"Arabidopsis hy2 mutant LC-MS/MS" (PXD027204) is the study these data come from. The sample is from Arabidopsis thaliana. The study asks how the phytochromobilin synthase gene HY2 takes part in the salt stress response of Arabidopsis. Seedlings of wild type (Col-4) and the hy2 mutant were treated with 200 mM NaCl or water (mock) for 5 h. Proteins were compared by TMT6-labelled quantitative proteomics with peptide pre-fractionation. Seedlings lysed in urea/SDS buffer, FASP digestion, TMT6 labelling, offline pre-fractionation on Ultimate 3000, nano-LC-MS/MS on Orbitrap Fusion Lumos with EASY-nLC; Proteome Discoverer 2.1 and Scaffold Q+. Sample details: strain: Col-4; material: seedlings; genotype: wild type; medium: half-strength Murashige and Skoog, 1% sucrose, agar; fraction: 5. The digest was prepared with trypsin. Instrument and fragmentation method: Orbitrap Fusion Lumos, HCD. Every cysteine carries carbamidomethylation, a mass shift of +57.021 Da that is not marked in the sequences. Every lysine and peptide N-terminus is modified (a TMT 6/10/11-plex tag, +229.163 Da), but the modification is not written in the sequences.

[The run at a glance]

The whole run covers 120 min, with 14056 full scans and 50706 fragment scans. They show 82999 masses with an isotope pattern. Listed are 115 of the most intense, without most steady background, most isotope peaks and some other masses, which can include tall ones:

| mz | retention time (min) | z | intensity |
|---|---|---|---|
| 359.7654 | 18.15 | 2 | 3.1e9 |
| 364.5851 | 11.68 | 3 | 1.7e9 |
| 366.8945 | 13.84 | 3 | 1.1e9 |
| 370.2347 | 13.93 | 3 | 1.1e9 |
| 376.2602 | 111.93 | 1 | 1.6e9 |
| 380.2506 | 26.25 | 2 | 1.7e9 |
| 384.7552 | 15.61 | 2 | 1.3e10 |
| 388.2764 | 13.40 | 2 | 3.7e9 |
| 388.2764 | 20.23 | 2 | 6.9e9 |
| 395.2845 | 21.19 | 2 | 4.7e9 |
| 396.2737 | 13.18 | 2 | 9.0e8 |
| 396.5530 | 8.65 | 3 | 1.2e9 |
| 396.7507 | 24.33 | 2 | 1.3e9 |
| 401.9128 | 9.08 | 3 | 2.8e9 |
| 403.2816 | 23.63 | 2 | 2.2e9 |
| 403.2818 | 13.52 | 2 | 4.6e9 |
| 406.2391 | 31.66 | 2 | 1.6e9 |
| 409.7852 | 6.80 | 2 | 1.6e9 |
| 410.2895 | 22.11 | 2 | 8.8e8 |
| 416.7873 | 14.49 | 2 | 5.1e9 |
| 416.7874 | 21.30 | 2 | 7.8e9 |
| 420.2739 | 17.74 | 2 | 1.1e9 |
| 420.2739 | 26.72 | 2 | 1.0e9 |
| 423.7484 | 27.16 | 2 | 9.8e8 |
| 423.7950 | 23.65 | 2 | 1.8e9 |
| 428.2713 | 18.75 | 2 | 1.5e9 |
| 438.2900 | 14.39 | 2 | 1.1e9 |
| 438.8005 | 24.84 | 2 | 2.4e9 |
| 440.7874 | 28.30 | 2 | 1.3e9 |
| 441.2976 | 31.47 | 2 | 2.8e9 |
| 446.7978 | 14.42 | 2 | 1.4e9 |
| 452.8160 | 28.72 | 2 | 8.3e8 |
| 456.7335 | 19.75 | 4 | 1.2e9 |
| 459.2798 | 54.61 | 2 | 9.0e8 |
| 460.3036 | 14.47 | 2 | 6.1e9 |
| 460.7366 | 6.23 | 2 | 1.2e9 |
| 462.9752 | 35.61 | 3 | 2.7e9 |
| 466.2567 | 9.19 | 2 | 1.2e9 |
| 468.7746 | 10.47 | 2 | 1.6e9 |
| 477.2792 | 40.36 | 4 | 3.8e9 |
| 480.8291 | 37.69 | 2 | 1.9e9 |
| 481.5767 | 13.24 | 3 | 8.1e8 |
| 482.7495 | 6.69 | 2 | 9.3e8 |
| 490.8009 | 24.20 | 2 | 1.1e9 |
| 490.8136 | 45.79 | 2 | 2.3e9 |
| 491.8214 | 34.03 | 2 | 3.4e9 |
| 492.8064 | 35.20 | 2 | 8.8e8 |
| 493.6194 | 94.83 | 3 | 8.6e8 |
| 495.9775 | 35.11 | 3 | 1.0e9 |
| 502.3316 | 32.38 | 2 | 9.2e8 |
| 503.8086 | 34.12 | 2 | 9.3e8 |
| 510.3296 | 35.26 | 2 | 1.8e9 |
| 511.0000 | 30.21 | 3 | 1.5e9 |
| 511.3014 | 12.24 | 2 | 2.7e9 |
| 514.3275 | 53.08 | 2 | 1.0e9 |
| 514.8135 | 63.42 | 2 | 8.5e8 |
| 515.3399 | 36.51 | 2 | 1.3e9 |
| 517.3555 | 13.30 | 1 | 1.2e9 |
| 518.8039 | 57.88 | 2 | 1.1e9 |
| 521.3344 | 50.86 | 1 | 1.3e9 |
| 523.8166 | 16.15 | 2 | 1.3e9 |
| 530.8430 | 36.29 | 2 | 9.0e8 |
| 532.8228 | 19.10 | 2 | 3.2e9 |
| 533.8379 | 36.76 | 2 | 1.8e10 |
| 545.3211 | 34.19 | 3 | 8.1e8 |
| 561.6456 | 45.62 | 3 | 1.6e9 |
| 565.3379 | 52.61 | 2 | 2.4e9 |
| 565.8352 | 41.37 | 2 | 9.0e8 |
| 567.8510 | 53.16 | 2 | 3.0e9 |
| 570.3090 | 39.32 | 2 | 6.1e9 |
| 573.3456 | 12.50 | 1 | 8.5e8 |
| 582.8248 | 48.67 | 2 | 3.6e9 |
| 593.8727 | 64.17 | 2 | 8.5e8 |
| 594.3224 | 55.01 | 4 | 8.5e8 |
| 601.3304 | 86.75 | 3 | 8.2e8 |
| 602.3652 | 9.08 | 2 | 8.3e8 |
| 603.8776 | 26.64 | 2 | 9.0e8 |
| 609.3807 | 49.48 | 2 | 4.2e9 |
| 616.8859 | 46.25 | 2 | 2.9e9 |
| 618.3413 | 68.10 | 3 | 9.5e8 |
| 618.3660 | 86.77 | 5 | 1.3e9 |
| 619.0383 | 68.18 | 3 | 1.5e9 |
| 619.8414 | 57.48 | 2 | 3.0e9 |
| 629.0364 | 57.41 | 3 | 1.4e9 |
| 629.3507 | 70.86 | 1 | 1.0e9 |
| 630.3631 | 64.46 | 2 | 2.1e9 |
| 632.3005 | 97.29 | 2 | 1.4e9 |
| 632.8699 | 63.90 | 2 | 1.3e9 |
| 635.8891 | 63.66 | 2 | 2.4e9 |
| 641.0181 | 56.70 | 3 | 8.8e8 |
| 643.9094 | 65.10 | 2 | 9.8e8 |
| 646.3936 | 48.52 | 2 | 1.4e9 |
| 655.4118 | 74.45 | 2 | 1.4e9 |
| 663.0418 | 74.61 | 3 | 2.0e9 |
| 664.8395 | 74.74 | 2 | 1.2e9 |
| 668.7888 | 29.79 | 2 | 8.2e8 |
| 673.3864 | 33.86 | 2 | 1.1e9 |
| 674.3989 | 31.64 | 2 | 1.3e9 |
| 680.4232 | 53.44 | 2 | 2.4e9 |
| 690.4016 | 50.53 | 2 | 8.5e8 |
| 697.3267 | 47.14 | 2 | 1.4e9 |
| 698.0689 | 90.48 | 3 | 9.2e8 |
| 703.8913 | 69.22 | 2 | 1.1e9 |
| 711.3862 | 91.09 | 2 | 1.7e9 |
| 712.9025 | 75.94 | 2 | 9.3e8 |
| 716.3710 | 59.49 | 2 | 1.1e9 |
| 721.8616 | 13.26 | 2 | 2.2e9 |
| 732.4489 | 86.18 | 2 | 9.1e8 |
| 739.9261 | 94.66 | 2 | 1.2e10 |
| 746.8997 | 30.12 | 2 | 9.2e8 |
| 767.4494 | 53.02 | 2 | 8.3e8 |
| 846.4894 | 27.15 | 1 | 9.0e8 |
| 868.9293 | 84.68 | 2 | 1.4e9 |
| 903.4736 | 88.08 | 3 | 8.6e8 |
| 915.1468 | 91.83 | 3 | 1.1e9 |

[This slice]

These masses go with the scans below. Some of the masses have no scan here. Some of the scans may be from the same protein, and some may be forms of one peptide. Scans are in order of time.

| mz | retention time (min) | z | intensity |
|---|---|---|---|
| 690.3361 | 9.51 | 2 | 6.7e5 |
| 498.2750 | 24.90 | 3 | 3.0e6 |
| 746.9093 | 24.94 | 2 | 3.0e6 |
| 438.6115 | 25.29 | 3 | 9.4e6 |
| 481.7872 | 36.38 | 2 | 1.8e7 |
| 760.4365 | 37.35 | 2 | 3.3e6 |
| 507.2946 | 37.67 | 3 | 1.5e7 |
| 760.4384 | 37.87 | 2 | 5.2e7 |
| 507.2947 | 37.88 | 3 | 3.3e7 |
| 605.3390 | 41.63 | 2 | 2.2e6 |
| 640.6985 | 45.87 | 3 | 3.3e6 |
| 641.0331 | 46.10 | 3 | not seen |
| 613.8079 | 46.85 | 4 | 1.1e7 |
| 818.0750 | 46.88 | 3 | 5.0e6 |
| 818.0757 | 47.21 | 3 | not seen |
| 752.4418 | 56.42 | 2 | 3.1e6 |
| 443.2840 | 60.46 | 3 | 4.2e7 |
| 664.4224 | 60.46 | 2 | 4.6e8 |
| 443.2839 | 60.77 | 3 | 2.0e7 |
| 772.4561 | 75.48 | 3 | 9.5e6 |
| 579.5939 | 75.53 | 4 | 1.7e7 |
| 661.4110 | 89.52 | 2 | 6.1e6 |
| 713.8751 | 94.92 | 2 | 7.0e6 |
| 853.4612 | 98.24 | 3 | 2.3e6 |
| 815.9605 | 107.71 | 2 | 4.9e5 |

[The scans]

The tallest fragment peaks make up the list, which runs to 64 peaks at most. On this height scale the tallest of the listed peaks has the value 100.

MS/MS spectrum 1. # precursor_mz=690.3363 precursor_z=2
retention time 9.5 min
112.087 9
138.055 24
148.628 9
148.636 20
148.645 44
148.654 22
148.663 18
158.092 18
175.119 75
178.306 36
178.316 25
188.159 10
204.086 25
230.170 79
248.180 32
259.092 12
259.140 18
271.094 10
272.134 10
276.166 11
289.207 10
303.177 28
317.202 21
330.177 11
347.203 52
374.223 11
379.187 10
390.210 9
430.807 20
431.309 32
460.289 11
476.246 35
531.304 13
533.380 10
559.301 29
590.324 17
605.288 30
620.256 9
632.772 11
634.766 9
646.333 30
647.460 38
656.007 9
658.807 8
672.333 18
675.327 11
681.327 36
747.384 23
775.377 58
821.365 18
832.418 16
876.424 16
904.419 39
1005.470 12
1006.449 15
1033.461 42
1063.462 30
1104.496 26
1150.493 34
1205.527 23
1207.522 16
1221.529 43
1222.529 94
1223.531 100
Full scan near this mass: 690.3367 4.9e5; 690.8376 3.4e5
Plausible peptides: {"SGGQSEEEATR": "high, 99%"}
Protein: Fructose-bisphosphate aldolase 8, cytosolic (FBA8, Q9LF98) (or a close relative)
Explained peaks: 112.087 [imm(R-NH3)], 158.092 [y1-NH3+], 175.119 [y1+], 230.170 [tag ion], 259.140 [y2-NH3+], 276.166 [y2+], 289.207 [a1+], 317.202 [b1+], 330.177 [y3-NH3+], 347.203 [y3+], 374.223 [b2+], 476.246 [y4+], 531.304 [a4+], 559.301 [b4+], 605.288 [y5+], 646.333 [b5+], 681.327 [precursor-H2O++], 747.384 [a6+], 775.377 [b6+], 821.365 [y7+], 876.424 [a7+], 904.419 [b7+], 1005.470 [a8+], 1006.449 [y9+], 1033.461 [b8+], 1063.462 [y10+], 1104.496 [b9+]

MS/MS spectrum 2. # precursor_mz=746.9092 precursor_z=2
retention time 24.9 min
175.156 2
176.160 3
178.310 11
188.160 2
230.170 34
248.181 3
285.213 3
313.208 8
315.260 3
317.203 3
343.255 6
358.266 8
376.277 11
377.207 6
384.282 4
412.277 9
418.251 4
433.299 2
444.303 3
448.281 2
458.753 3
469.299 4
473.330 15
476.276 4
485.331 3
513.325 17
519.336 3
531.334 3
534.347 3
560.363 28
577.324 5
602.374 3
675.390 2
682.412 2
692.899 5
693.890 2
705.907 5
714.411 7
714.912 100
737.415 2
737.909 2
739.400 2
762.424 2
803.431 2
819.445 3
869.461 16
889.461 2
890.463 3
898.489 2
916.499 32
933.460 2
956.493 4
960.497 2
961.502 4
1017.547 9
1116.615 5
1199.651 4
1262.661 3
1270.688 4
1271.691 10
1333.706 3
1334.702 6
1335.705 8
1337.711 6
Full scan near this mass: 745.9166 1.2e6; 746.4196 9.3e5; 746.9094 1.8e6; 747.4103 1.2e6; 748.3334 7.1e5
Plausible peptides: {"M(ox)VTPGSDSPK": "high, 99%"}
Protein: Fructose-bisphosphate aldolase 8, cytosolic (FBA8, Q9LF98) (or a close relative)
Explained peaks: 230.170 [tag ion], 358.266 [y1-H2O+], 376.277 [y1+], 377.207 [b1+], 412.277 [b2-CH4SO+], 448.281 [a2+], 458.753 [y7++], 473.330 [y2+], 476.276 [b2+], 513.325 [b3-CH4SO+], 560.363 [y3+], 577.324 [b3+], 675.390 [y4+], 714.912 [precursor-CH4SO++], 737.909 [precursor-H2O++], 762.424 [y5+], 819.445 [y6+], 869.461 [b7-CH4SO+], 898.489 [y7-H2O+], 916.499 [y7+], 933.460 [b7+], 956.493 [b8-CH4SO+], 1017.547 [y8+], 1116.615 [y9+]

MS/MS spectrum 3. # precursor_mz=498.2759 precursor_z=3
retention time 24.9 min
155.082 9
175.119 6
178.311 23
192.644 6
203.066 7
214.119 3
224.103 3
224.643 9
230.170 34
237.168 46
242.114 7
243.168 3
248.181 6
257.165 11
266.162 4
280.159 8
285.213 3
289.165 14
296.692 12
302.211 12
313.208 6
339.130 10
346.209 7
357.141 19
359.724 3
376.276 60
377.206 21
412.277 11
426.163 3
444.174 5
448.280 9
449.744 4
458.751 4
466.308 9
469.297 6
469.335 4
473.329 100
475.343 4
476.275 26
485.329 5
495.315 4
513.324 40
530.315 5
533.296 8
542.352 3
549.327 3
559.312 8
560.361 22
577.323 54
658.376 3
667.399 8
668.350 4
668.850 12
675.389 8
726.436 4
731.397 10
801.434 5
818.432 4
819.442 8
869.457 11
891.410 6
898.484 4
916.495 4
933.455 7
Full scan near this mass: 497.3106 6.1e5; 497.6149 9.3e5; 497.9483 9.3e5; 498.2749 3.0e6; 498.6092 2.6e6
Same neutral mass as scan 2, at another charge and at about the same time. The peaks in common include scan 2's b7+, y1+, y2+, y3+, y4+, y6+, y7+ and y7++.
Plausible peptides: {"M(ox)VTPGSDSPK": "high, 99%"}
Protein: Fructose-bisphosphate aldolase 8, cytosolic (FBA8, Q9LF98) (or a close relative)
Explained peaks: 155.082 [int(PG)], 203.066 [int(SD)], 224.103 [int(PGS-H2O)], 230.170 [tag ion], 237.168 [y2++], 242.114 [int(PGS)], 357.141 [int(PGSD)], 376.276 [y1+], 377.206 [b1+], 412.277 [b2-CH4SO+], 444.174 [int(PGSDS)], 448.280 [a2+], 449.744 [y7-H2O++], 458.751 [y7++], 473.329 [y2+], 476.275 [b2+], 513.324 [b3-CH4SO+], 542.352 [y3-H2O+], 549.327 [a3+], 559.312 [b3-H2O+], 560.361 [y3+], 577.323 [b3+], 667.399 [b5-CH4SO+], 675.389 [y4+], 731.397 [b5+], 801.434 [y6-H2O+], 818.432 [b6+], 819.442 [y6+], 869.457 [b7-CH4SO+], 898.484 [y7-H2O+], 916.495 [y7+], 933.455 [b7+]

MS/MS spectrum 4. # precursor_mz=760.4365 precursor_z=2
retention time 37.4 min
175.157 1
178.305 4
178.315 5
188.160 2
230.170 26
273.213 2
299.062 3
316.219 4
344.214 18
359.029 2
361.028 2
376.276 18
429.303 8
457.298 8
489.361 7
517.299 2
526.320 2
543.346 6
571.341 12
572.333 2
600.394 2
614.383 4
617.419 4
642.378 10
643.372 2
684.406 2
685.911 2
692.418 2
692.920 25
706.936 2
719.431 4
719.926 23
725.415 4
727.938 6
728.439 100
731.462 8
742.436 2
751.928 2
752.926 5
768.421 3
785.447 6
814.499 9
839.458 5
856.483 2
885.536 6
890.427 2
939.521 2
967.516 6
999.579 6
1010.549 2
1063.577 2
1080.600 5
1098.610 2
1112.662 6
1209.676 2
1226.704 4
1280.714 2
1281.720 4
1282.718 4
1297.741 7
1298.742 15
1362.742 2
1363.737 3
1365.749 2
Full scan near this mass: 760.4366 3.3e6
Plausible peptides: {"NLNAM(ox)NQLK": "high, 99%"}
Protein: Fructose-bisphosphate aldolase 8, cytosolic (FBA8, Q9LF98) (or a close relative)
Explained peaks: 230.170 [tag ion], 316.219 [a1+], 344.214 [b1+], 376.276 [y1+], 429.303 [a2+], 457.298 [b2+], 489.361 [y2+], 543.346 [a3+], 571.341 [b3+], 600.394 [y3-NH3+], 614.383 [a4+], 617.419 [y3+], 642.378 [b4+], 725.415 [b5-CH4SO+], 728.439 [precursor-CH4SO++], 731.462 [y4+], 751.928 [precursor-NH3++], 814.499 [y5-CH4SO+], 839.458 [b6-CH4SO+], 885.536 [y6-CH4SO+], 967.516 [b7-CH4SO+], 999.579 [y7-CH4SO+], 1063.577 [y7+], 1080.600 [b8-CH4SO+], 1112.662 [y8-CH4SO+]

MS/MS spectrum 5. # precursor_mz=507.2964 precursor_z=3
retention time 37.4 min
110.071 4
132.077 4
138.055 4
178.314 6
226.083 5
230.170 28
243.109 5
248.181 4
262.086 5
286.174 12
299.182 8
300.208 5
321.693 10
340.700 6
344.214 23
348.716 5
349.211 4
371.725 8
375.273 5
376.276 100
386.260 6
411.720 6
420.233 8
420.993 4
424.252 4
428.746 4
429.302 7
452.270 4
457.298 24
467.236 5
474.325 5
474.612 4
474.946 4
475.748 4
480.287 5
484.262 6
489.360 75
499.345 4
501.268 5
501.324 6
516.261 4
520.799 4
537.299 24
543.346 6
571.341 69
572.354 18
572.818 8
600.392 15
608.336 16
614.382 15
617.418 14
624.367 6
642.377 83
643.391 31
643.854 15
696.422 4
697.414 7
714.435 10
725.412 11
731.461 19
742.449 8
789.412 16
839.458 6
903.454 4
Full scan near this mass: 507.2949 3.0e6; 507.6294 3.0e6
Same neutral mass as scan 4, in a different charge state and at about the same time. Recurring here: scan 4's b1+, b2+, b3+, b4+, y1+, y2+, y3+ and y4+.
Plausible peptides: {"NLNAM(ox)NQLK": "high, 99%"}
Protein: Fructose-bisphosphate aldolase 8, cytosolic (FBA8, Q9LF98) (or a close relative)
Explained peaks: 230.170 [tag ion], 243.109 [int(NQ)], 262.086 [int(M(ox)N)], 344.214 [b1+], 376.276 [y1+], 429.302 [a2+], 457.298 [b2+], 489.360 [y2+], 543.346 [a3+], 571.341 [b3+], 600.392 [y3-NH3+], 614.382 [a4+], 617.418 [y3+], 624.367 [b4-H2O+], 642.377 [b4+], 714.435 [y4-NH3+], 725.412 [b5-CH4SO+], 731.461 [y4+], 789.412 [b5+], 839.458 [b6-CH4SO+], 903.454 [b6+]

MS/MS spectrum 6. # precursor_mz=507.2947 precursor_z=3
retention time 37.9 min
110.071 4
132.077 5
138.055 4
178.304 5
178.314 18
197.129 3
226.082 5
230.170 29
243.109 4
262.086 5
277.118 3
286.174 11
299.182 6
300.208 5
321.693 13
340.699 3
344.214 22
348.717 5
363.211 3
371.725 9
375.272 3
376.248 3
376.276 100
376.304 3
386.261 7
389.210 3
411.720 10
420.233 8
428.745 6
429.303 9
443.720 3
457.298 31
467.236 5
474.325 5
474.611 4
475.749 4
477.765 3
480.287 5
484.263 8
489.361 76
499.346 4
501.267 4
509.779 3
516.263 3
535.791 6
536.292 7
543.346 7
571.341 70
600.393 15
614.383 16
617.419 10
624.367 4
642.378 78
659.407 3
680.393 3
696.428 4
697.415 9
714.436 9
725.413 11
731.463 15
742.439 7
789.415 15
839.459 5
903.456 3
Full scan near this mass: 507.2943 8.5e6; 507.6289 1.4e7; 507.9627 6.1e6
Same neutral mass as scan 4, in a different charge state. Shared peaks include that scan's b1+, b2+, b3+, b4+, y1+, y2+, y3+ and y4+.
Plausible peptides: {"NLNAM(ox)NQLK": "high, 99%"}
Protein: Fructose-bisphosphate aldolase 8, cytosolic (FBA8, Q9LF98) (or a close relative)
Explained peaks: 230.170 [tag ion], 243.109 [int(NQ)], 262.086 [int(M(ox)N)], 344.214 [b1+], 376.276 [y1+], 429.303 [a2+], 457.298 [b2+], 489.361 [y2+], 543.346 [a3+], 571.341 [b3+], 600.393 [y3-NH3+], 614.383 [a4+], 617.419 [y3+], 624.367 [b4-H2O+], 642.378 [b4+], 714.436 [y4-NH3+], 725.413 [b5-CH4SO+], 731.463 [y4+], 789.415 [b5+], 839.459 [b6-CH4SO+], 903.456 [b6+]

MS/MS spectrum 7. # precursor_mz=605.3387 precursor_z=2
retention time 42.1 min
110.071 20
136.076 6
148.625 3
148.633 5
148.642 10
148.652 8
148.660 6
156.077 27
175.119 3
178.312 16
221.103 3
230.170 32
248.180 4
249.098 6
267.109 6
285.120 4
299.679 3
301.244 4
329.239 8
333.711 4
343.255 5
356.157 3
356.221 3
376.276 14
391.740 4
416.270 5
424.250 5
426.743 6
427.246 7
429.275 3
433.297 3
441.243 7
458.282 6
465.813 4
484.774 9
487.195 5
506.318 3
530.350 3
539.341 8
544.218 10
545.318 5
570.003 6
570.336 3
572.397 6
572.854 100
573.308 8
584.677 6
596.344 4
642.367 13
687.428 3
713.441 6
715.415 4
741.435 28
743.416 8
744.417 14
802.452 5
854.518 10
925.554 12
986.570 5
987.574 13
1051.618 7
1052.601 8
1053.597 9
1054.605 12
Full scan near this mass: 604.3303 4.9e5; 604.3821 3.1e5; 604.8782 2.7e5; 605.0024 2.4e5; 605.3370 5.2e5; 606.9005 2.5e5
Plausible peptides: {"VSPEVIAEH": "high, 99%"}
Protein: Fructose-bisphosphate aldolase 8, cytosolic (FBA8, Q9LF98)
Explained peaks: 110.071 [imm(H)], 156.077 [y1+], 230.170 [tag ion], 267.109 [y2-H2O+], 285.120 [y2+], 301.244 [a1+], 329.239 [b1+], 356.157 [y3+], 416.270 [b2+], 642.367 [b4+], 713.441 [a5+], 741.435 [b5+], 854.518 [b6+], 925.554 [b7+], 1054.605 [b8+]

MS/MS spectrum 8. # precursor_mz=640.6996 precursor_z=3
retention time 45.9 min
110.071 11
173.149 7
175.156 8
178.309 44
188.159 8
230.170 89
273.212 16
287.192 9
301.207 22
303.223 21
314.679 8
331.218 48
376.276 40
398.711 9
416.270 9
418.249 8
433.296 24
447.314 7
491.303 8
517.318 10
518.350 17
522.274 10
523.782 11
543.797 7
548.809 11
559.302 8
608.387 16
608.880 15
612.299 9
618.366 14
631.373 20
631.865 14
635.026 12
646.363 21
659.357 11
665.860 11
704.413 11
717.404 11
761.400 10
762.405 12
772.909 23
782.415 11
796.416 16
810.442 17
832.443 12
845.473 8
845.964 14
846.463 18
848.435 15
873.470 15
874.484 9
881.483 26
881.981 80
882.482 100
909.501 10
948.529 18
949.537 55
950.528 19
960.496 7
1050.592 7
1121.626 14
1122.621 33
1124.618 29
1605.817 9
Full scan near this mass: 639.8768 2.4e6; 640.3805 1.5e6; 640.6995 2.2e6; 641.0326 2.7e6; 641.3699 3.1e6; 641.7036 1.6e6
Plausible peptides: {"AWGGKEENVDK": "medium, 80%", "other": "very low, 20%"}
Protein: a variant or close relative of Fructose-bisphosphate aldolase 8, cytosolic (FBA8, Q9LF98), if the peptide is right
Explained peaks: 230.170 [tag ion], 273.212 [a1+], 301.207 [b1+], 376.276 [y1+], 491.303 [y2+], 635.026 [precursor-NH3+++], 665.860 [b8++], 704.413 [y4+], 717.404 [y9++], 772.909 [b10++], 810.442 [y10++]

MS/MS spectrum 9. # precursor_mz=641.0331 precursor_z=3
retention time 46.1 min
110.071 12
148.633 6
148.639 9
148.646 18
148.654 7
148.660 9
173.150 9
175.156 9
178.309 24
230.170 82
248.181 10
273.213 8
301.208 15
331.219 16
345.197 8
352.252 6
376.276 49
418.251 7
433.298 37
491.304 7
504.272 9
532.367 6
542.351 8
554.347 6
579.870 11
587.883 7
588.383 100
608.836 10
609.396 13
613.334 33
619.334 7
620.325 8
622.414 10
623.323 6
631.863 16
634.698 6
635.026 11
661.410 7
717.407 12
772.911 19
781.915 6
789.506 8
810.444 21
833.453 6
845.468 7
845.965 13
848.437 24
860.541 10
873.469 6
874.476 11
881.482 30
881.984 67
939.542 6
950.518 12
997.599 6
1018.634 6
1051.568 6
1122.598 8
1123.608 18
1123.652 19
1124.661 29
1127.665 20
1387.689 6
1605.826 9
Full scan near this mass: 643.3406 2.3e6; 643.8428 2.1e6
Plausible peptides: {"AWGGKEENVDK selected as M+1": "high, 99%"}
Protein: a variant or close relative of Fructose-bisphosphate aldolase 8, cytosolic (FBA8, Q9LF98)
Explained peaks: 230.170 [tag ion], 273.213 [a1+], 301.208 [b1+], 376.276 [y1+], 491.304 [y2+], 608.836 [b7++], 634.698 [precursor-H2O+++], 635.026 [precursor-NH3+++], 717.407 [y9++], 772.911 [b10++], 810.444 [y10++], 833.453 [y5+]

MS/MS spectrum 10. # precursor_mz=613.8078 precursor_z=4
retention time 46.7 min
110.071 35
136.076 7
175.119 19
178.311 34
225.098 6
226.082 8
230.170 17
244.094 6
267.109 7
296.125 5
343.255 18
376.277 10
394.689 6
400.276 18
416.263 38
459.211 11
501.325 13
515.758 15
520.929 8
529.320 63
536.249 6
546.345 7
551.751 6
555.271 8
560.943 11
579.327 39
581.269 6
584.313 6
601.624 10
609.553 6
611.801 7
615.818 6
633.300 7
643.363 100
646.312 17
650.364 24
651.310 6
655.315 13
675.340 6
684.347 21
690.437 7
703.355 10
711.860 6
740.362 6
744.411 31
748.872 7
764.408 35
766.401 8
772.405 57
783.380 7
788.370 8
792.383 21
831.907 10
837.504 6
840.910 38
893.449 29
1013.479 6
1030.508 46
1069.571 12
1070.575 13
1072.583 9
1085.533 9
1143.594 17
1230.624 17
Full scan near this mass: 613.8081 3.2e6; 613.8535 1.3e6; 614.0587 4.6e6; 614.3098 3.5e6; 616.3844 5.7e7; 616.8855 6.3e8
Plausible peptides: {"IGENEPSEHSIHENAYGLAR": "high, 99%"}
Protein: Fructose-bisphosphate aldolase 8, cytosolic (FBA8, Q9LF98)
Explained peaks: 110.071 [imm(H)], 136.076 [imm(Y)], 175.119 [y1+], 225.098 [int(HS)], 226.082 [int(EN-H2O)], 230.170 [tag ion], 244.094 [int(EN)], 267.109 [int(EH)], 343.255 [b1+], 400.276 [b2+], 416.263 [y4+], 501.325 [a3+], 515.758 [y9++], 529.320 [b3+], 560.943 [y15+++], 579.327 [y5+], 601.624 [b14+++], 609.553 [precursor-NH3++++], 611.801 [b9++], 615.818 [y11++], 643.363 [b4+], 646.312 [b10-H2O++], 650.364 [y6+], 651.310 [int(PSEHSI)], 655.315 [b10++], 675.340 [y12-H2O++], 684.347 [y12++], 711.860 [b11++], 744.411 [a5+], 748.872 [y13++], 764.408 [y7+], 772.405 [b5+], 783.380 [y14-H2O++], 792.383 [y14++], 831.907 [y15-H2O++], 840.910 [y15++], 893.449 [y8+], 1013.479 [y9-NH3+], 1030.508 [y9+], 1085.533 [b8+], 1143.594 [y10+], 1230.624 [y11+]

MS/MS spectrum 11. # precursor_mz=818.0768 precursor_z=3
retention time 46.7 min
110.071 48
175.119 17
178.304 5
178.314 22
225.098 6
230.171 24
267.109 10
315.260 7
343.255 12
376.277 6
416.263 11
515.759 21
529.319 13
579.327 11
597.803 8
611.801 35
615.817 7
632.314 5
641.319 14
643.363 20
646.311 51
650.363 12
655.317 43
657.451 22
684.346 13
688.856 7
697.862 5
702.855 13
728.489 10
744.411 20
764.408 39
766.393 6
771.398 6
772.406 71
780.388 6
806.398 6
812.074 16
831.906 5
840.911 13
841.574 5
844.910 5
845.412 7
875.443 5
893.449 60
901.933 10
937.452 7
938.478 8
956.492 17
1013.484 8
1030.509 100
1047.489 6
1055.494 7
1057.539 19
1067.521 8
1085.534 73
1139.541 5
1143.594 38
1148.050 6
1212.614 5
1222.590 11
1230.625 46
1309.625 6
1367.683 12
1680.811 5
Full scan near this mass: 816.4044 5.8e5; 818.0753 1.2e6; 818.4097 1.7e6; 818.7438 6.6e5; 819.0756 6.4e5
The same neutral mass as scan 10, at another charge and at about the same time. Recurring here: scan 10's y8+, y9+, y9++, y10+, y11+, y11++, y12++ and y15++.
Plausible peptides: {"IGENEPSEHSIHENAYGLAR": "high, 99%"}
Protein: Fructose-bisphosphate aldolase 8, cytosolic (FBA8, Q9LF98)
Explained peaks: 110.071 [imm(H)], 175.119 [y1+], 225.098 [int(HS)], 230.171 [tag ion], 267.109 [int(EH)], 315.260 [a1+], 343.255 [b1+], 416.263 [y4+], 515.759 [y9++], 529.319 [b3+], 579.327 [y5+], 611.801 [b9++], 615.817 [y11++], 643.363 [b4+], 646.311 [b10-H2O++], 650.363 [y6+], 655.317 [b10++], 684.346 [y12++], 702.855 [b11-H2O++], 744.411 [a5+], 764.408 [y7+], 772.406 [b5+], 780.388 [b12++], 812.074 [precursor-H2O+++], 831.906 [y15-H2O++], 840.911 [y15++], 844.910 [b13++], 845.412 [b13++ isotope], 875.443 [y8-H2O+], 893.449 [y8+], 901.933 [b14++], 937.452 [b15++], 938.478 [b7-H2O+], 956.492 [b7+], 1013.484 [y9-NH3+], 1030.509 [y9+], 1047.489 [b17++], 1055.494 [y19++], 1057.539 [a8+], 1067.521 [b8-H2O+], 1085.534 [b8+], 1143.594 [y10+], 1212.614 [y11-H2O+], 1222.590 [b9+], 1230.625 [y11+], 1309.625 [b10+], 1367.683 [y12+], 1680.811 [y15+]

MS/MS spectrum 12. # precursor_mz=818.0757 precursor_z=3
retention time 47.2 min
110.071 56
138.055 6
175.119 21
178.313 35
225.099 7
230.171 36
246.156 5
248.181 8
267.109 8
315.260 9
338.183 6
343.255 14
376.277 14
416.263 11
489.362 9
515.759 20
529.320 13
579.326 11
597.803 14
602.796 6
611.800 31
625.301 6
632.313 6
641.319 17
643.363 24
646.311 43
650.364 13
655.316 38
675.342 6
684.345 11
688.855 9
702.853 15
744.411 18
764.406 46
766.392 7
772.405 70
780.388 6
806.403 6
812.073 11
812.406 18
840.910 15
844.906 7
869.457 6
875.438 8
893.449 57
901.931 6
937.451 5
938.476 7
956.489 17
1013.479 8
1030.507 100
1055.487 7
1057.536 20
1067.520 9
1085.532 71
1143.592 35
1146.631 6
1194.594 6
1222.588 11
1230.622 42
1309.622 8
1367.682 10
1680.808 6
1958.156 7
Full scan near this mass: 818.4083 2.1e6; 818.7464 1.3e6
The same neutral mass as scan 10, at another charge. Shared peaks include that scan's y7+, y8+, y9+, y9++, y10+, y11+, y12++ and y15++.
Plausible peptides: {"IGENEPSEHSIHENAYGLAR": "high, 99%"}
Protein: Fructose-bisphosphate aldolase 8, cytosolic (FBA8, Q9LF98)
Explained peaks: 110.071 [imm(H)], 175.119 [y1+], 225.099 [int(HS)], 230.171 [tag ion], 246.156 [y2+], 267.109 [int(EH)], 315.260 [a1+], 338.183 [int(HSI)], 343.255 [b1+], 416.263 [y4+], 515.759 [y9++], 529.320 [b3+], 579.326 [y5+], 602.796 [b9-H2O++], 611.800 [b9++], 643.363 [b4+], 646.311 [b10-H2O++], 650.364 [y6+], 655.316 [b10++], 675.342 [y12-H2O++], 684.345 [y12++], 702.853 [b11-H2O++], 744.411 [a5+], 764.406 [y7+], 772.405 [b5+], 780.388 [b12++], 812.073 [precursor-H2O+++], 812.406 [precursor-NH3+++], 840.910 [y15++], 844.906 [b13++], 869.457 [b6+], 875.438 [y8-H2O+], 893.449 [y8+], 901.931 [b14++], 937.451 [b15++], 938.476 [b7-H2O+], 956.489 [b7+], 1013.479 [y9-NH3+], 1030.507 [y9+], 1055.487 [y19++], 1057.536 [a8+], 1067.520 [b8-H2O+], 1085.532 [b8+], 1143.592 [y10+], 1194.594 [a9+], 1222.588 [b9+], 1230.622 [y11+], 1309.622 [b10+], 1367.682 [y12+], 1680.808 [y15+]

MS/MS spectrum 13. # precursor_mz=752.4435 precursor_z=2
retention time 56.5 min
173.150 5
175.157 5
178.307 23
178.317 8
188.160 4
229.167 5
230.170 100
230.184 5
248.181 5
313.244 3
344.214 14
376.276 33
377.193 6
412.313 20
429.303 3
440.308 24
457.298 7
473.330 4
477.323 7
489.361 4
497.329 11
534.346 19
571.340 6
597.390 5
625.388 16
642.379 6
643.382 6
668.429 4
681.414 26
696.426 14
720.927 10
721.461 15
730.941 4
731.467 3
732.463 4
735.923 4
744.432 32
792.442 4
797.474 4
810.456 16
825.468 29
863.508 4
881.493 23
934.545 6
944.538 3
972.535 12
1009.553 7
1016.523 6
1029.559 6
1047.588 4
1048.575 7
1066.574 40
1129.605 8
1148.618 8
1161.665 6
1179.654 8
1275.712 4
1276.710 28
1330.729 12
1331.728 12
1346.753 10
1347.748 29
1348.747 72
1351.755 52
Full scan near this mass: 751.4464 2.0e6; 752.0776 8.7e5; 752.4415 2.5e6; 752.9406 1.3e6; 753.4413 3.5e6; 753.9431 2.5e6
Against scan 4, the neutral mass is about 15.99 Da lighter. The peaks in common include scan 4's b1+, b2+, b3+, b4+, y1+, y2+ and y4+. Shifted by that mass: that scan's y7+ to 1047.588.
Plausible peptides: {"NLNAMNQLK": "fairly high, 90%"}
Protein: Fructose-bisphosphate aldolase 8, cytosolic (FBA8, Q9LF98) (or a close relative)
Explained peaks: 230.170 [tag ion], 344.214 [b1+], 376.276 [y1+], 429.303 [a2+], 457.298 [b2+], 489.361 [y2+], 571.340 [b3+], 642.379 [b4+], 731.467 [y4+], 1047.588 [y7+]

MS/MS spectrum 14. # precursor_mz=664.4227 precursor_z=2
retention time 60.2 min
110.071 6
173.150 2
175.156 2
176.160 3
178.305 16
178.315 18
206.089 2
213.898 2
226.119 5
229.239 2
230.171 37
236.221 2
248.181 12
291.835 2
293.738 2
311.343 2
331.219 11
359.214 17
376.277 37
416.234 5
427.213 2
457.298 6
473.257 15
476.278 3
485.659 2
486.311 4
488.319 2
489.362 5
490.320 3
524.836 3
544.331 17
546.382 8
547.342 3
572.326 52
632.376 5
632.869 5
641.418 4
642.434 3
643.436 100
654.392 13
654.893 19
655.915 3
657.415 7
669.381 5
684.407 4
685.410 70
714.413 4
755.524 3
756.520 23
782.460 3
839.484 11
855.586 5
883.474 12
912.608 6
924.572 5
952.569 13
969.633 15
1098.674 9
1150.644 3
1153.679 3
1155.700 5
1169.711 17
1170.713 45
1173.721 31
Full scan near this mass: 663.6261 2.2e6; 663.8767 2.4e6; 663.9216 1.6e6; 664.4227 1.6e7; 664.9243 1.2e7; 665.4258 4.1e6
Plausible peptides: {"EGGVLPGIK": "high, 99%"}
Protein: Fructose-bisphosphate aldolase 8, cytosolic (FBA8, Q9LF98)
Explained peaks: 230.171 [tag ion], 331.219 [a1+], 359.214 [b1+], 376.277 [y1+], 416.234 [b2+], 473.257 [b3+], 489.362 [y2+], 544.331 [a4+], 546.382 [y3+], 572.326 [b4+], 643.436 [y4+], 655.915 [precursor-NH3++], 657.415 [a5+], 685.410 [b5+], 756.520 [y5+], 782.460 [b6+], 839.484 [b7+], 855.586 [y6+], 912.608 [y7+], 924.572 [a8+], 952.569 [b8+], 969.633 [y8+]

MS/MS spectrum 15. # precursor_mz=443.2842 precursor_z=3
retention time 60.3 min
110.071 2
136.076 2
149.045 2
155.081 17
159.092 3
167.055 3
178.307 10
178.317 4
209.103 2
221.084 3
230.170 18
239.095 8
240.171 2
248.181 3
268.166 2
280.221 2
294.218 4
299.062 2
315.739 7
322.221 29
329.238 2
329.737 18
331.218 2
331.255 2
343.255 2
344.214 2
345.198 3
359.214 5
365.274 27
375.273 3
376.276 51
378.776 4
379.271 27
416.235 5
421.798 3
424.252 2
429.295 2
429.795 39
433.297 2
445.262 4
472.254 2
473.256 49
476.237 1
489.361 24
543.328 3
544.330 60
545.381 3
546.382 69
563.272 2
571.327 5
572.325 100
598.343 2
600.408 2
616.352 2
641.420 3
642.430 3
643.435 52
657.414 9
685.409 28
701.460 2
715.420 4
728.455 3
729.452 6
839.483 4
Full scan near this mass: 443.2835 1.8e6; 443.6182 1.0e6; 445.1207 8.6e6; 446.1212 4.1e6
The same neutral mass as scan 14, in a different charge state and at about the same time. Recurring here: that scan's b3+, b4+, b5+, b7+, y1+, y2+, y3+ and y4+.
Plausible peptides: {"EGGVLPGIK": "high, 99%"}
Protein: Fructose-bisphosphate aldolase 8, cytosolic (FBA8, Q9LF98)
Explained peaks: 155.081 [int(PG)], 230.170 [tag ion], 268.166 [int(LPG)], 322.221 [y4++], 331.218 [a1+], 359.214 [b1+], 376.276 [y1+], 416.235 [b2+], 445.262 [a3+], 473.256 [b3+], 489.361 [y2+], 544.330 [a4+], 546.382 [y3+], 572.325 [b4+], 643.435 [y4+], 657.414 [a5+], 685.409 [b5+], 839.483 [b7+]

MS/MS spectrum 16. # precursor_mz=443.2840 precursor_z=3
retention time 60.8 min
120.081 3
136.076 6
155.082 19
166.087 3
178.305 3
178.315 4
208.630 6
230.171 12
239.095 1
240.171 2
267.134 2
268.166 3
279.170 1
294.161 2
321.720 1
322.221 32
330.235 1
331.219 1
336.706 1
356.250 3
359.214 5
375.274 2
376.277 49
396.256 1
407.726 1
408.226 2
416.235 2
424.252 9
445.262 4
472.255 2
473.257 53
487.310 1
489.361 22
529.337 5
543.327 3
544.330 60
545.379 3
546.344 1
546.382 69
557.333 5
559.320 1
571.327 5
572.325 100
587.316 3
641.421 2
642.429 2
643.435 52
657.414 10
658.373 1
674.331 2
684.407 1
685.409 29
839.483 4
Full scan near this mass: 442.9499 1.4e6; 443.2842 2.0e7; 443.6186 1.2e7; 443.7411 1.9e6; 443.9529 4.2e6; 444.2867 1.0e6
Same precursor as scan 15. The peaks in common include that scan's b4+, b5+, b7+, y1+, y2+, y3+, y4+ and y4++.
Plausible peptides: {"EGGVLPGIK": "high, 99%"}
Protein: Fructose-bisphosphate aldolase 8, cytosolic (FBA8, Q9LF98)
Explained peaks: 155.082 [int(PG)], 230.171 [tag ion], 268.166 [int(LPG)], 322.221 [y4++], 331.219 [a1+], 359.214 [b1+], 376.277 [y1+], 416.235 [b2+], 445.262 [a3+], 473.257 [b3+], 489.361 [y2+], 544.330 [a4+], 546.382 [y3+], 572.325 [b4+], 643.435 [y4+], 657.414 [a5+], 685.409 [b5+], 839.483 [b7+]

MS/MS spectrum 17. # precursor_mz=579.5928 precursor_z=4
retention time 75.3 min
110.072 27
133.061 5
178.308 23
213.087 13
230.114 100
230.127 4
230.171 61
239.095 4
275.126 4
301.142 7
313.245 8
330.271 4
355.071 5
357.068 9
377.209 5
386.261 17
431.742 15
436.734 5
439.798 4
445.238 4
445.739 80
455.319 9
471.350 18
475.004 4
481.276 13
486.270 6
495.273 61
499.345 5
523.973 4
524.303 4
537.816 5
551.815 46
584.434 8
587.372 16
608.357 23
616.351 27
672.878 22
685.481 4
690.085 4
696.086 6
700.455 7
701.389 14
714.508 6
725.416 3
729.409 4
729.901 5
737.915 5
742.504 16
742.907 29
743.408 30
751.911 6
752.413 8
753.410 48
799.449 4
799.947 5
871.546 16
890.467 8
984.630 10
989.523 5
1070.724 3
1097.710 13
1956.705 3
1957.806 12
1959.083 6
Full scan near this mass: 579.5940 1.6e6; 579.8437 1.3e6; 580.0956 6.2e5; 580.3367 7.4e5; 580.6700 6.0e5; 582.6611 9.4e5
Plausible peptides: {"ALSDHHVLLEGTLLKPN": "fairly high, 85%", "ALSDHHVILEGTLLKPN": "very low, 10%"}
These differ only by I and L, which have the same mass.
Protein: Fructose-bisphosphate aldolase 8, cytosolic (FBA8, Q9LF98) (or a close relative)
Explained peaks, taking the likeliest candidate: 110.072 [imm(H)], 133.061 [y1+], 213.087 [y2-NH3+], 230.114 [y2+], 230.171 [tag ion], 275.126 [int(HH)], 377.209 [b5++], 436.734 [b6-H2O++], 445.739 [b6++], 455.319 [int(KP)], 471.350 [int(LK)], 486.270 [b7-H2O++], 495.273 [b7++], 551.815 [b8++], 584.434 [int(LLK)], 587.372 [y3+], 608.357 [b9++], 616.351 [b4+], 672.878 [b10++], 685.481 [int(TLLK)], 696.086 [b15+++], 700.455 [y4+], 701.389 [b11++], 725.416 [a5+], 742.907 [b12-H2O++], 743.408 [b12-H2O++ isotope], 751.911 [b12++], 752.413 [b12++ isotope], 753.410 [b5+], 799.449 [b13-H2O++], 799.947 [b13-H2O++ isotope], 890.467 [b6+]

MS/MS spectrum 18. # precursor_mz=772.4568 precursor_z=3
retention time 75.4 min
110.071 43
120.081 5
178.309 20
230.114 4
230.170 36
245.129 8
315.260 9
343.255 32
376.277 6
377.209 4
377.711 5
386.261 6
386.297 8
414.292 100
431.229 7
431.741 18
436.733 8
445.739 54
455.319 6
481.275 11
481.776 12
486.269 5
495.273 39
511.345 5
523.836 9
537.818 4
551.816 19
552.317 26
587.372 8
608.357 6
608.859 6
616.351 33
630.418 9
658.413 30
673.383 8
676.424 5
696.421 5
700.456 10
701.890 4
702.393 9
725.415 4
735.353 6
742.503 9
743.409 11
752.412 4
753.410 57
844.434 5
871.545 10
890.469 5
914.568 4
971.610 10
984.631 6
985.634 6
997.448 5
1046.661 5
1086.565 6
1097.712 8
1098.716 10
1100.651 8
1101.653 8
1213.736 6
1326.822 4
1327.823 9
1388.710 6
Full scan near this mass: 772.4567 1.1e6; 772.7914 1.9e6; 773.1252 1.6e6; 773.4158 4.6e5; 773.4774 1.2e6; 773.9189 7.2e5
Same neutral mass as scan 17, at another charge and at about the same time. Shared peaks include that scan's b6+, b6++, b7++, b8++, b9++, y2+, y3+ and y4+.
Plausible peptides: {"ALSDHHVLLEGTLLKPN": "fairly high, 85%", "ALSDHHVILEGTLLKPN": "very low, 10%"}
These differ only by I and L, which have the same mass.
Protein: Fructose-bisphosphate aldolase 8, cytosolic (FBA8, Q9LF98) (or a close relative)
Explained peaks, taking the likeliest candidate: 110.071 [imm(H)], 230.114 [y2+], 230.170 [tag ion], 377.209 [b5++], 386.297 [a2+], 414.292 [b2+], 436.733 [b6-H2O++], 445.739 [b6++], 455.319 [int(KP)], 486.269 [b7-H2O++], 495.273 [b7++], 551.816 [b8++], 587.372 [y3+], 608.357 [b9++], 608.859 [b9++ isotope], 616.351 [b4+], 700.456 [y4+], 725.415 [a5+], 753.410 [b5+], 890.469 [b6+], 971.610 [y7+], 1100.651 [y8+], 1101.653 [y8+ isotope], 1213.736 [y9+], 1326.822 [y10+]

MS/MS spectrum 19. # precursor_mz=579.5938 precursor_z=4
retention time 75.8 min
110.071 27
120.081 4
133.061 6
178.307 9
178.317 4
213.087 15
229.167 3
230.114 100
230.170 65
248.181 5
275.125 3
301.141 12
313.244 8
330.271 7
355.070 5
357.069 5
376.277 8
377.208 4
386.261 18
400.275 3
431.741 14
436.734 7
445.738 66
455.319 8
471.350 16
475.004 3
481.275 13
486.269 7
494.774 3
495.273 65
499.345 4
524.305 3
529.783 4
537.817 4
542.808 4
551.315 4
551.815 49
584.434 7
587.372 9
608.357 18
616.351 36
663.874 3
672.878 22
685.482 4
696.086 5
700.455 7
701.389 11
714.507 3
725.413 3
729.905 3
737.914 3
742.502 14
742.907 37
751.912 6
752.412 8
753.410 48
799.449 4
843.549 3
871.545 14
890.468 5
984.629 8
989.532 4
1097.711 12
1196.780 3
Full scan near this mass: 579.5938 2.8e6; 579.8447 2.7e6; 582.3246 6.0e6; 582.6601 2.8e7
Same neutral mass as scan 18, at another charge and at about the same time. Shared peaks include scan 18's b6+, b6++, b7++, b8++, b9++, y2+, y3+ and y4+.
Plausible peptides: {"ALSDHHVLLEGTLLKPN": "fairly high, 85%", "ALSDHHVILEGTLLKPN": "very low, 10%"}
These differ only by I and L, which have the same mass.
Protein: Fructose-bisphosphate aldolase 8, cytosolic (FBA8, Q9LF98) (or a close relative)
Explained peaks, taking the likeliest candidate: 110.071 [imm(H)], 133.061 [y1+], 213.087 [y2-NH3+], 230.114 [y2+], 230.170 [tag ion], 275.125 [int(HH)], 377.208 [b5++], 436.734 [b6-H2O++], 445.738 [b6++], 455.319 [int(KP)], 471.350 [int(LK)], 486.269 [b7-H2O++], 495.273 [b7++], 542.808 [b8-H2O++], 551.815 [b8++], 584.434 [int(LLK)], 587.372 [y3+], 608.357 [b9++], 616.351 [b4+], 663.874 [b10-H2O++], 672.878 [b10++], 685.482 [int(TLLK)], 696.086 [b15+++], 700.455 [y4+], 701.389 [b11++], 725.413 [a5+], 742.907 [b12-H2O++], 751.912 [b12++], 752.412 [b12++ isotope], 753.410 [b5+], 799.449 [b13-H2O++], 890.468 [b6+], 989.532 [b7+]

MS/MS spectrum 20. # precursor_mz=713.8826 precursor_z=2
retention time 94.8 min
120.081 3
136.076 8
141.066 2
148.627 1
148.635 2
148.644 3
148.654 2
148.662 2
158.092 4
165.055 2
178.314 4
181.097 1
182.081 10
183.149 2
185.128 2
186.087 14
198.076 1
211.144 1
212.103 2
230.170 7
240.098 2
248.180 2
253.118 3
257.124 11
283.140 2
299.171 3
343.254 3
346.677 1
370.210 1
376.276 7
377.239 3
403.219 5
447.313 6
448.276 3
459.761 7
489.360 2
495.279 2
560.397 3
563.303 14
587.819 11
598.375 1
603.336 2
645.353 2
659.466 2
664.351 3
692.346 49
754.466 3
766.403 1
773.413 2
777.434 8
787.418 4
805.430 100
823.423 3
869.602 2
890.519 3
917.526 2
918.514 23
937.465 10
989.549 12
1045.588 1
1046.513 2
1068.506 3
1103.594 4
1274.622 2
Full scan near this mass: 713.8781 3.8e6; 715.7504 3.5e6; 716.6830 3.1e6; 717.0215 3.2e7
Plausible peptides: {"FADELIANAAY": "fairly high, 90%"}
Protein: Fructose-bisphosphate aldolase 8, cytosolic (FBA8, Q9LF98) (or a close relative)
Explained peaks: 120.081 [imm(F)], 136.076 [imm(Y)], 158.092 [int(AN-CO)], 182.081 [y1+], 185.128 [int(IA)], 186.087 [int(AN)], 230.170 [tag ion], 253.118 [y2+], 257.124 [int(ANA)], 299.171 [int(IAN)], 370.210 [int(IANA)], 377.239 [b1+], 448.276 [b2+], 563.303 [b3+], 664.351 [a4+], 692.346 [b4+], 777.434 [a5+], 787.418 [b5-H2O+], 805.430 [b5+], 890.519 [a6+], 918.514 [b6+], 989.549 [b7+], 1103.594 [b8+]

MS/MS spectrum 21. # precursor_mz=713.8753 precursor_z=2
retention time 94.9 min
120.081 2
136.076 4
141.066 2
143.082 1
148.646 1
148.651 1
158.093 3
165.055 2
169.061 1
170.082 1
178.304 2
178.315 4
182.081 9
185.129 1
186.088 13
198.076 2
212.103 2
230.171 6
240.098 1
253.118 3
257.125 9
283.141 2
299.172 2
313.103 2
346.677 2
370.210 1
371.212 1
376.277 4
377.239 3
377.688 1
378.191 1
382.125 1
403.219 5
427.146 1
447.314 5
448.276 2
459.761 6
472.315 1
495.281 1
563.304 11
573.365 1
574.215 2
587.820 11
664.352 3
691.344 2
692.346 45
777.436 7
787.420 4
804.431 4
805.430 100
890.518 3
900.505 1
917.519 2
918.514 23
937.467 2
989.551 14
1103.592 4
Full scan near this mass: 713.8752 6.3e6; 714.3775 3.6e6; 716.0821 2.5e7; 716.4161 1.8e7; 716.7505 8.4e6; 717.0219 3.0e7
Same precursor as scan 20 and at about the same time. The peaks in common include that scan's b3+, b4+, b5+, b6+, b7+, b8+, y1+ and y2+.
Plausible peptides: {"FADELIANAAY": "high, 99%"}
Protein: Fructose-bisphosphate aldolase 8, cytosolic (FBA8, Q9LF98) (or a close relative)
Explained peaks: 120.081 [imm(F)], 136.076 [imm(Y)], 143.082 [int(AA)], 158.093 [int(AN-CO)], 182.081 [y1+], 185.129 [int(IA)], 186.088 [int(AN)], 230.171 [tag ion], 253.118 [y2+], 257.125 [int(ANA)], 299.172 [int(IAN)], 370.210 [int(IANA)], 377.239 [b1+], 448.276 [b2+], 563.304 [b3+], 664.352 [a4+], 692.346 [b4+], 777.436 [a5+], 787.420 [b5-H2O+], 805.430 [b5+], 890.518 [a6+], 900.505 [b6-H2O+], 918.514 [b6+], 989.551 [b7+], 1103.592 [b8+]

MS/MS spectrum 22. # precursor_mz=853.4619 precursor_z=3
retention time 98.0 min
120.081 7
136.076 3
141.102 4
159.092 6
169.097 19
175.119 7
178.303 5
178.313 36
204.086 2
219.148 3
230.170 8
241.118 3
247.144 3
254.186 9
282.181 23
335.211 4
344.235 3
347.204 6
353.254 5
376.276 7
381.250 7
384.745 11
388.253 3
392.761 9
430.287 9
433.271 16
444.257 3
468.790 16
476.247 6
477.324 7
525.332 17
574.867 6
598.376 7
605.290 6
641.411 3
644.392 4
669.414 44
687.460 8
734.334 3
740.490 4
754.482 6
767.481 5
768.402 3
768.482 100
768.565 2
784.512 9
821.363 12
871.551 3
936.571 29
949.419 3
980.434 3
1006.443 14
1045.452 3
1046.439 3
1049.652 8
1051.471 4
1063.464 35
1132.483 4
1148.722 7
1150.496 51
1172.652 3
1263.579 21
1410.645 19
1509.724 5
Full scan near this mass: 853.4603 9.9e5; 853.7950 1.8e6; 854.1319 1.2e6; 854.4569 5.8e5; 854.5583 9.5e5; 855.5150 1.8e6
Relative to scan 1, the neutral mass is about 1178.71 Da heavier. The peaks in common include scan 1's y1+, y3+, y4+, y5+, y7+, y9+ and y10+.
Plausible peptides: {"TVPAAVPAIVFLSGGQSEEEATR": "high, 99%"}
Protein: Fructose-bisphosphate aldolase 8, cytosolic (FBA8, Q9LF98) (or a close relative)
Explained peaks: 120.081 [imm(F)], 141.102 [int(PA-CO)], 169.097 [int(PA)], 175.119 [y1+], 219.148 [int(VF-CO)], 230.170 [tag ion], 247.144 [int(VF)], 282.181 [int(PAI)], 347.204 [y3+], 381.250 [int(VPAI)], 430.287 [b2+], 476.247 [y4+], 598.376 [b4+], 605.290 [y5+], 669.414 [b5+], 734.334 [y6+], 740.490 [a6+], 768.482 [b6+], 821.363 [y7+], 936.571 [b8+], 949.419 [y8+], 1006.443 [y9+], 1045.452 [y10-H2O+], 1046.439 [y10-NH3+], 1049.652 [b9+], 1063.464 [y10+], 1132.483 [y11-H2O+], 1148.722 [b10+], 1150.496 [y11+], 1263.579 [y12+], 1410.645 [y13+], 1509.724 [y14+]

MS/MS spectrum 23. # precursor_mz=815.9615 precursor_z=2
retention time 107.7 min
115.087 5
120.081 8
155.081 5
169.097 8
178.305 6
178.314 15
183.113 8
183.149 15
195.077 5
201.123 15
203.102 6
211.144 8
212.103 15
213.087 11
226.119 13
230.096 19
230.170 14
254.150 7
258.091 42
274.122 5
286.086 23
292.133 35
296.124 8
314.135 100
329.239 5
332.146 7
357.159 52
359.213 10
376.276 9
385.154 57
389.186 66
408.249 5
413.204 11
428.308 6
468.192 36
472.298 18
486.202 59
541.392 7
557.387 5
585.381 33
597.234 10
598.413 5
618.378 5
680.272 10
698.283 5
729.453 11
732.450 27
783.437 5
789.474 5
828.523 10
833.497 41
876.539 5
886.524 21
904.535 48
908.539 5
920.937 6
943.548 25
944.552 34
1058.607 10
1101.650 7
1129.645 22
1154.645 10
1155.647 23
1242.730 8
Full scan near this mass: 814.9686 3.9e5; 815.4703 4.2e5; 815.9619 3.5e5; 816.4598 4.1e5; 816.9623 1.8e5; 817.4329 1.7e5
Plausible peptides: {"ELLFTAPGALPCL": "high, 99%"}
Protein: Fructose-bisphosphate aldolase 8, cytosolic (FBA8, Q9LF98)
Explained peaks: 120.081 [imm(F)], 226.119 [int(APG)], 230.170 [tag ion], 274.122 [y2-H2O+], 292.133 [y2+], 359.213 [b1+], 389.186 [y3+], 472.298 [b2+], 557.387 [a3+], 585.381 [b3+], 732.450 [b4+], 833.497 [b5+], 876.539 [a6+], 886.524 [b6-H2O+], 904.535 [b6+], 1058.607 [b8+], 1101.650 [a9+], 1129.645 [b9+], 1242.730 [b10+]

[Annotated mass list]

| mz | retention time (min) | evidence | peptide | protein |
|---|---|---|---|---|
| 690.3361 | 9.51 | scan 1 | SGGQSEEEATR | FBA8 (or a close relative) |
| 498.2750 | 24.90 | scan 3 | M(ox)VTPGSDSPK | FBA8 (or a close relative) |
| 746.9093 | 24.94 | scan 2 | M(ox)VTPGSDSPK | FBA8 (or a close relative) |
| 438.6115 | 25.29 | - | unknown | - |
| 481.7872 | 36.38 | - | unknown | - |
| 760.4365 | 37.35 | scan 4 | NLNAM(ox)NQLK | FBA8 (or a close relative) |
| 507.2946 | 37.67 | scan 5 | NLNAM(ox)NQLK | FBA8 (or a close relative) |
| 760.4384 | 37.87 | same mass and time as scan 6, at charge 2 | NLNAM(ox)NQLK | FBA8 (or a close relative) |
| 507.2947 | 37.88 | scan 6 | NLNAM(ox)NQLK | FBA8 (or a close relative) |
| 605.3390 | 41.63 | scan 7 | VSPEVIAEH | FBA8 |
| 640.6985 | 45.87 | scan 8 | AWGGKEENVDK (uncertain) | a variant or close relative of FBA8, if the peptide is right |
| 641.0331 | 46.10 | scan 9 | AWGGKEENVDK selected as M+1 | a variant or close relative of FBA8 |
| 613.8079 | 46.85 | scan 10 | IGENEPSEHSIHENAYGLAR | FBA8 |
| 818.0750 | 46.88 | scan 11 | IGENEPSEHSIHENAYGLAR | FBA8 |
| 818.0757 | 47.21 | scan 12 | IGENEPSEHSIHENAYGLAR | FBA8 |
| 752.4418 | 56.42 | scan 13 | NLNAMNQLK | FBA8 (or a close relative) |
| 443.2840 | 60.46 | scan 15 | EGGVLPGIK | FBA8 |
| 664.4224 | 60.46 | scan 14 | EGGVLPGIK | FBA8 |
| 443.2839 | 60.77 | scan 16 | EGGVLPGIK | FBA8 |
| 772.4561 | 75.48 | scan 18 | ALSDHHVLLEGTLLKPN | FBA8 (or a close relative) |
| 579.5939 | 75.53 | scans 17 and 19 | ALSDHHVLLEGTLLKPN | FBA8 (or a close relative) |
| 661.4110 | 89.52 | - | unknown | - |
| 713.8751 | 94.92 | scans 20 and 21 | FADELIANAAY | FBA8 (or a close relative) |
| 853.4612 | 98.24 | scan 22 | TVPAAVPAIVFLSGGQSEEEATR | FBA8 (or a close relative) |
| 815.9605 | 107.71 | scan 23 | ELLFTAPGALPCL | FBA8 |

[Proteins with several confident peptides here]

- Scans 1, 2, 3, 4, 5, 6, 7, 9, 10, 11, 12, 13, 14, 15, 16, 17, 18, 19, 20, 21, 22 and 23: 11 peptides of Fructose-bisphosphate aldolase 8, cytosolic (FBA8, Q9LF98) or of its close relatives. Scan 8 may belong here too.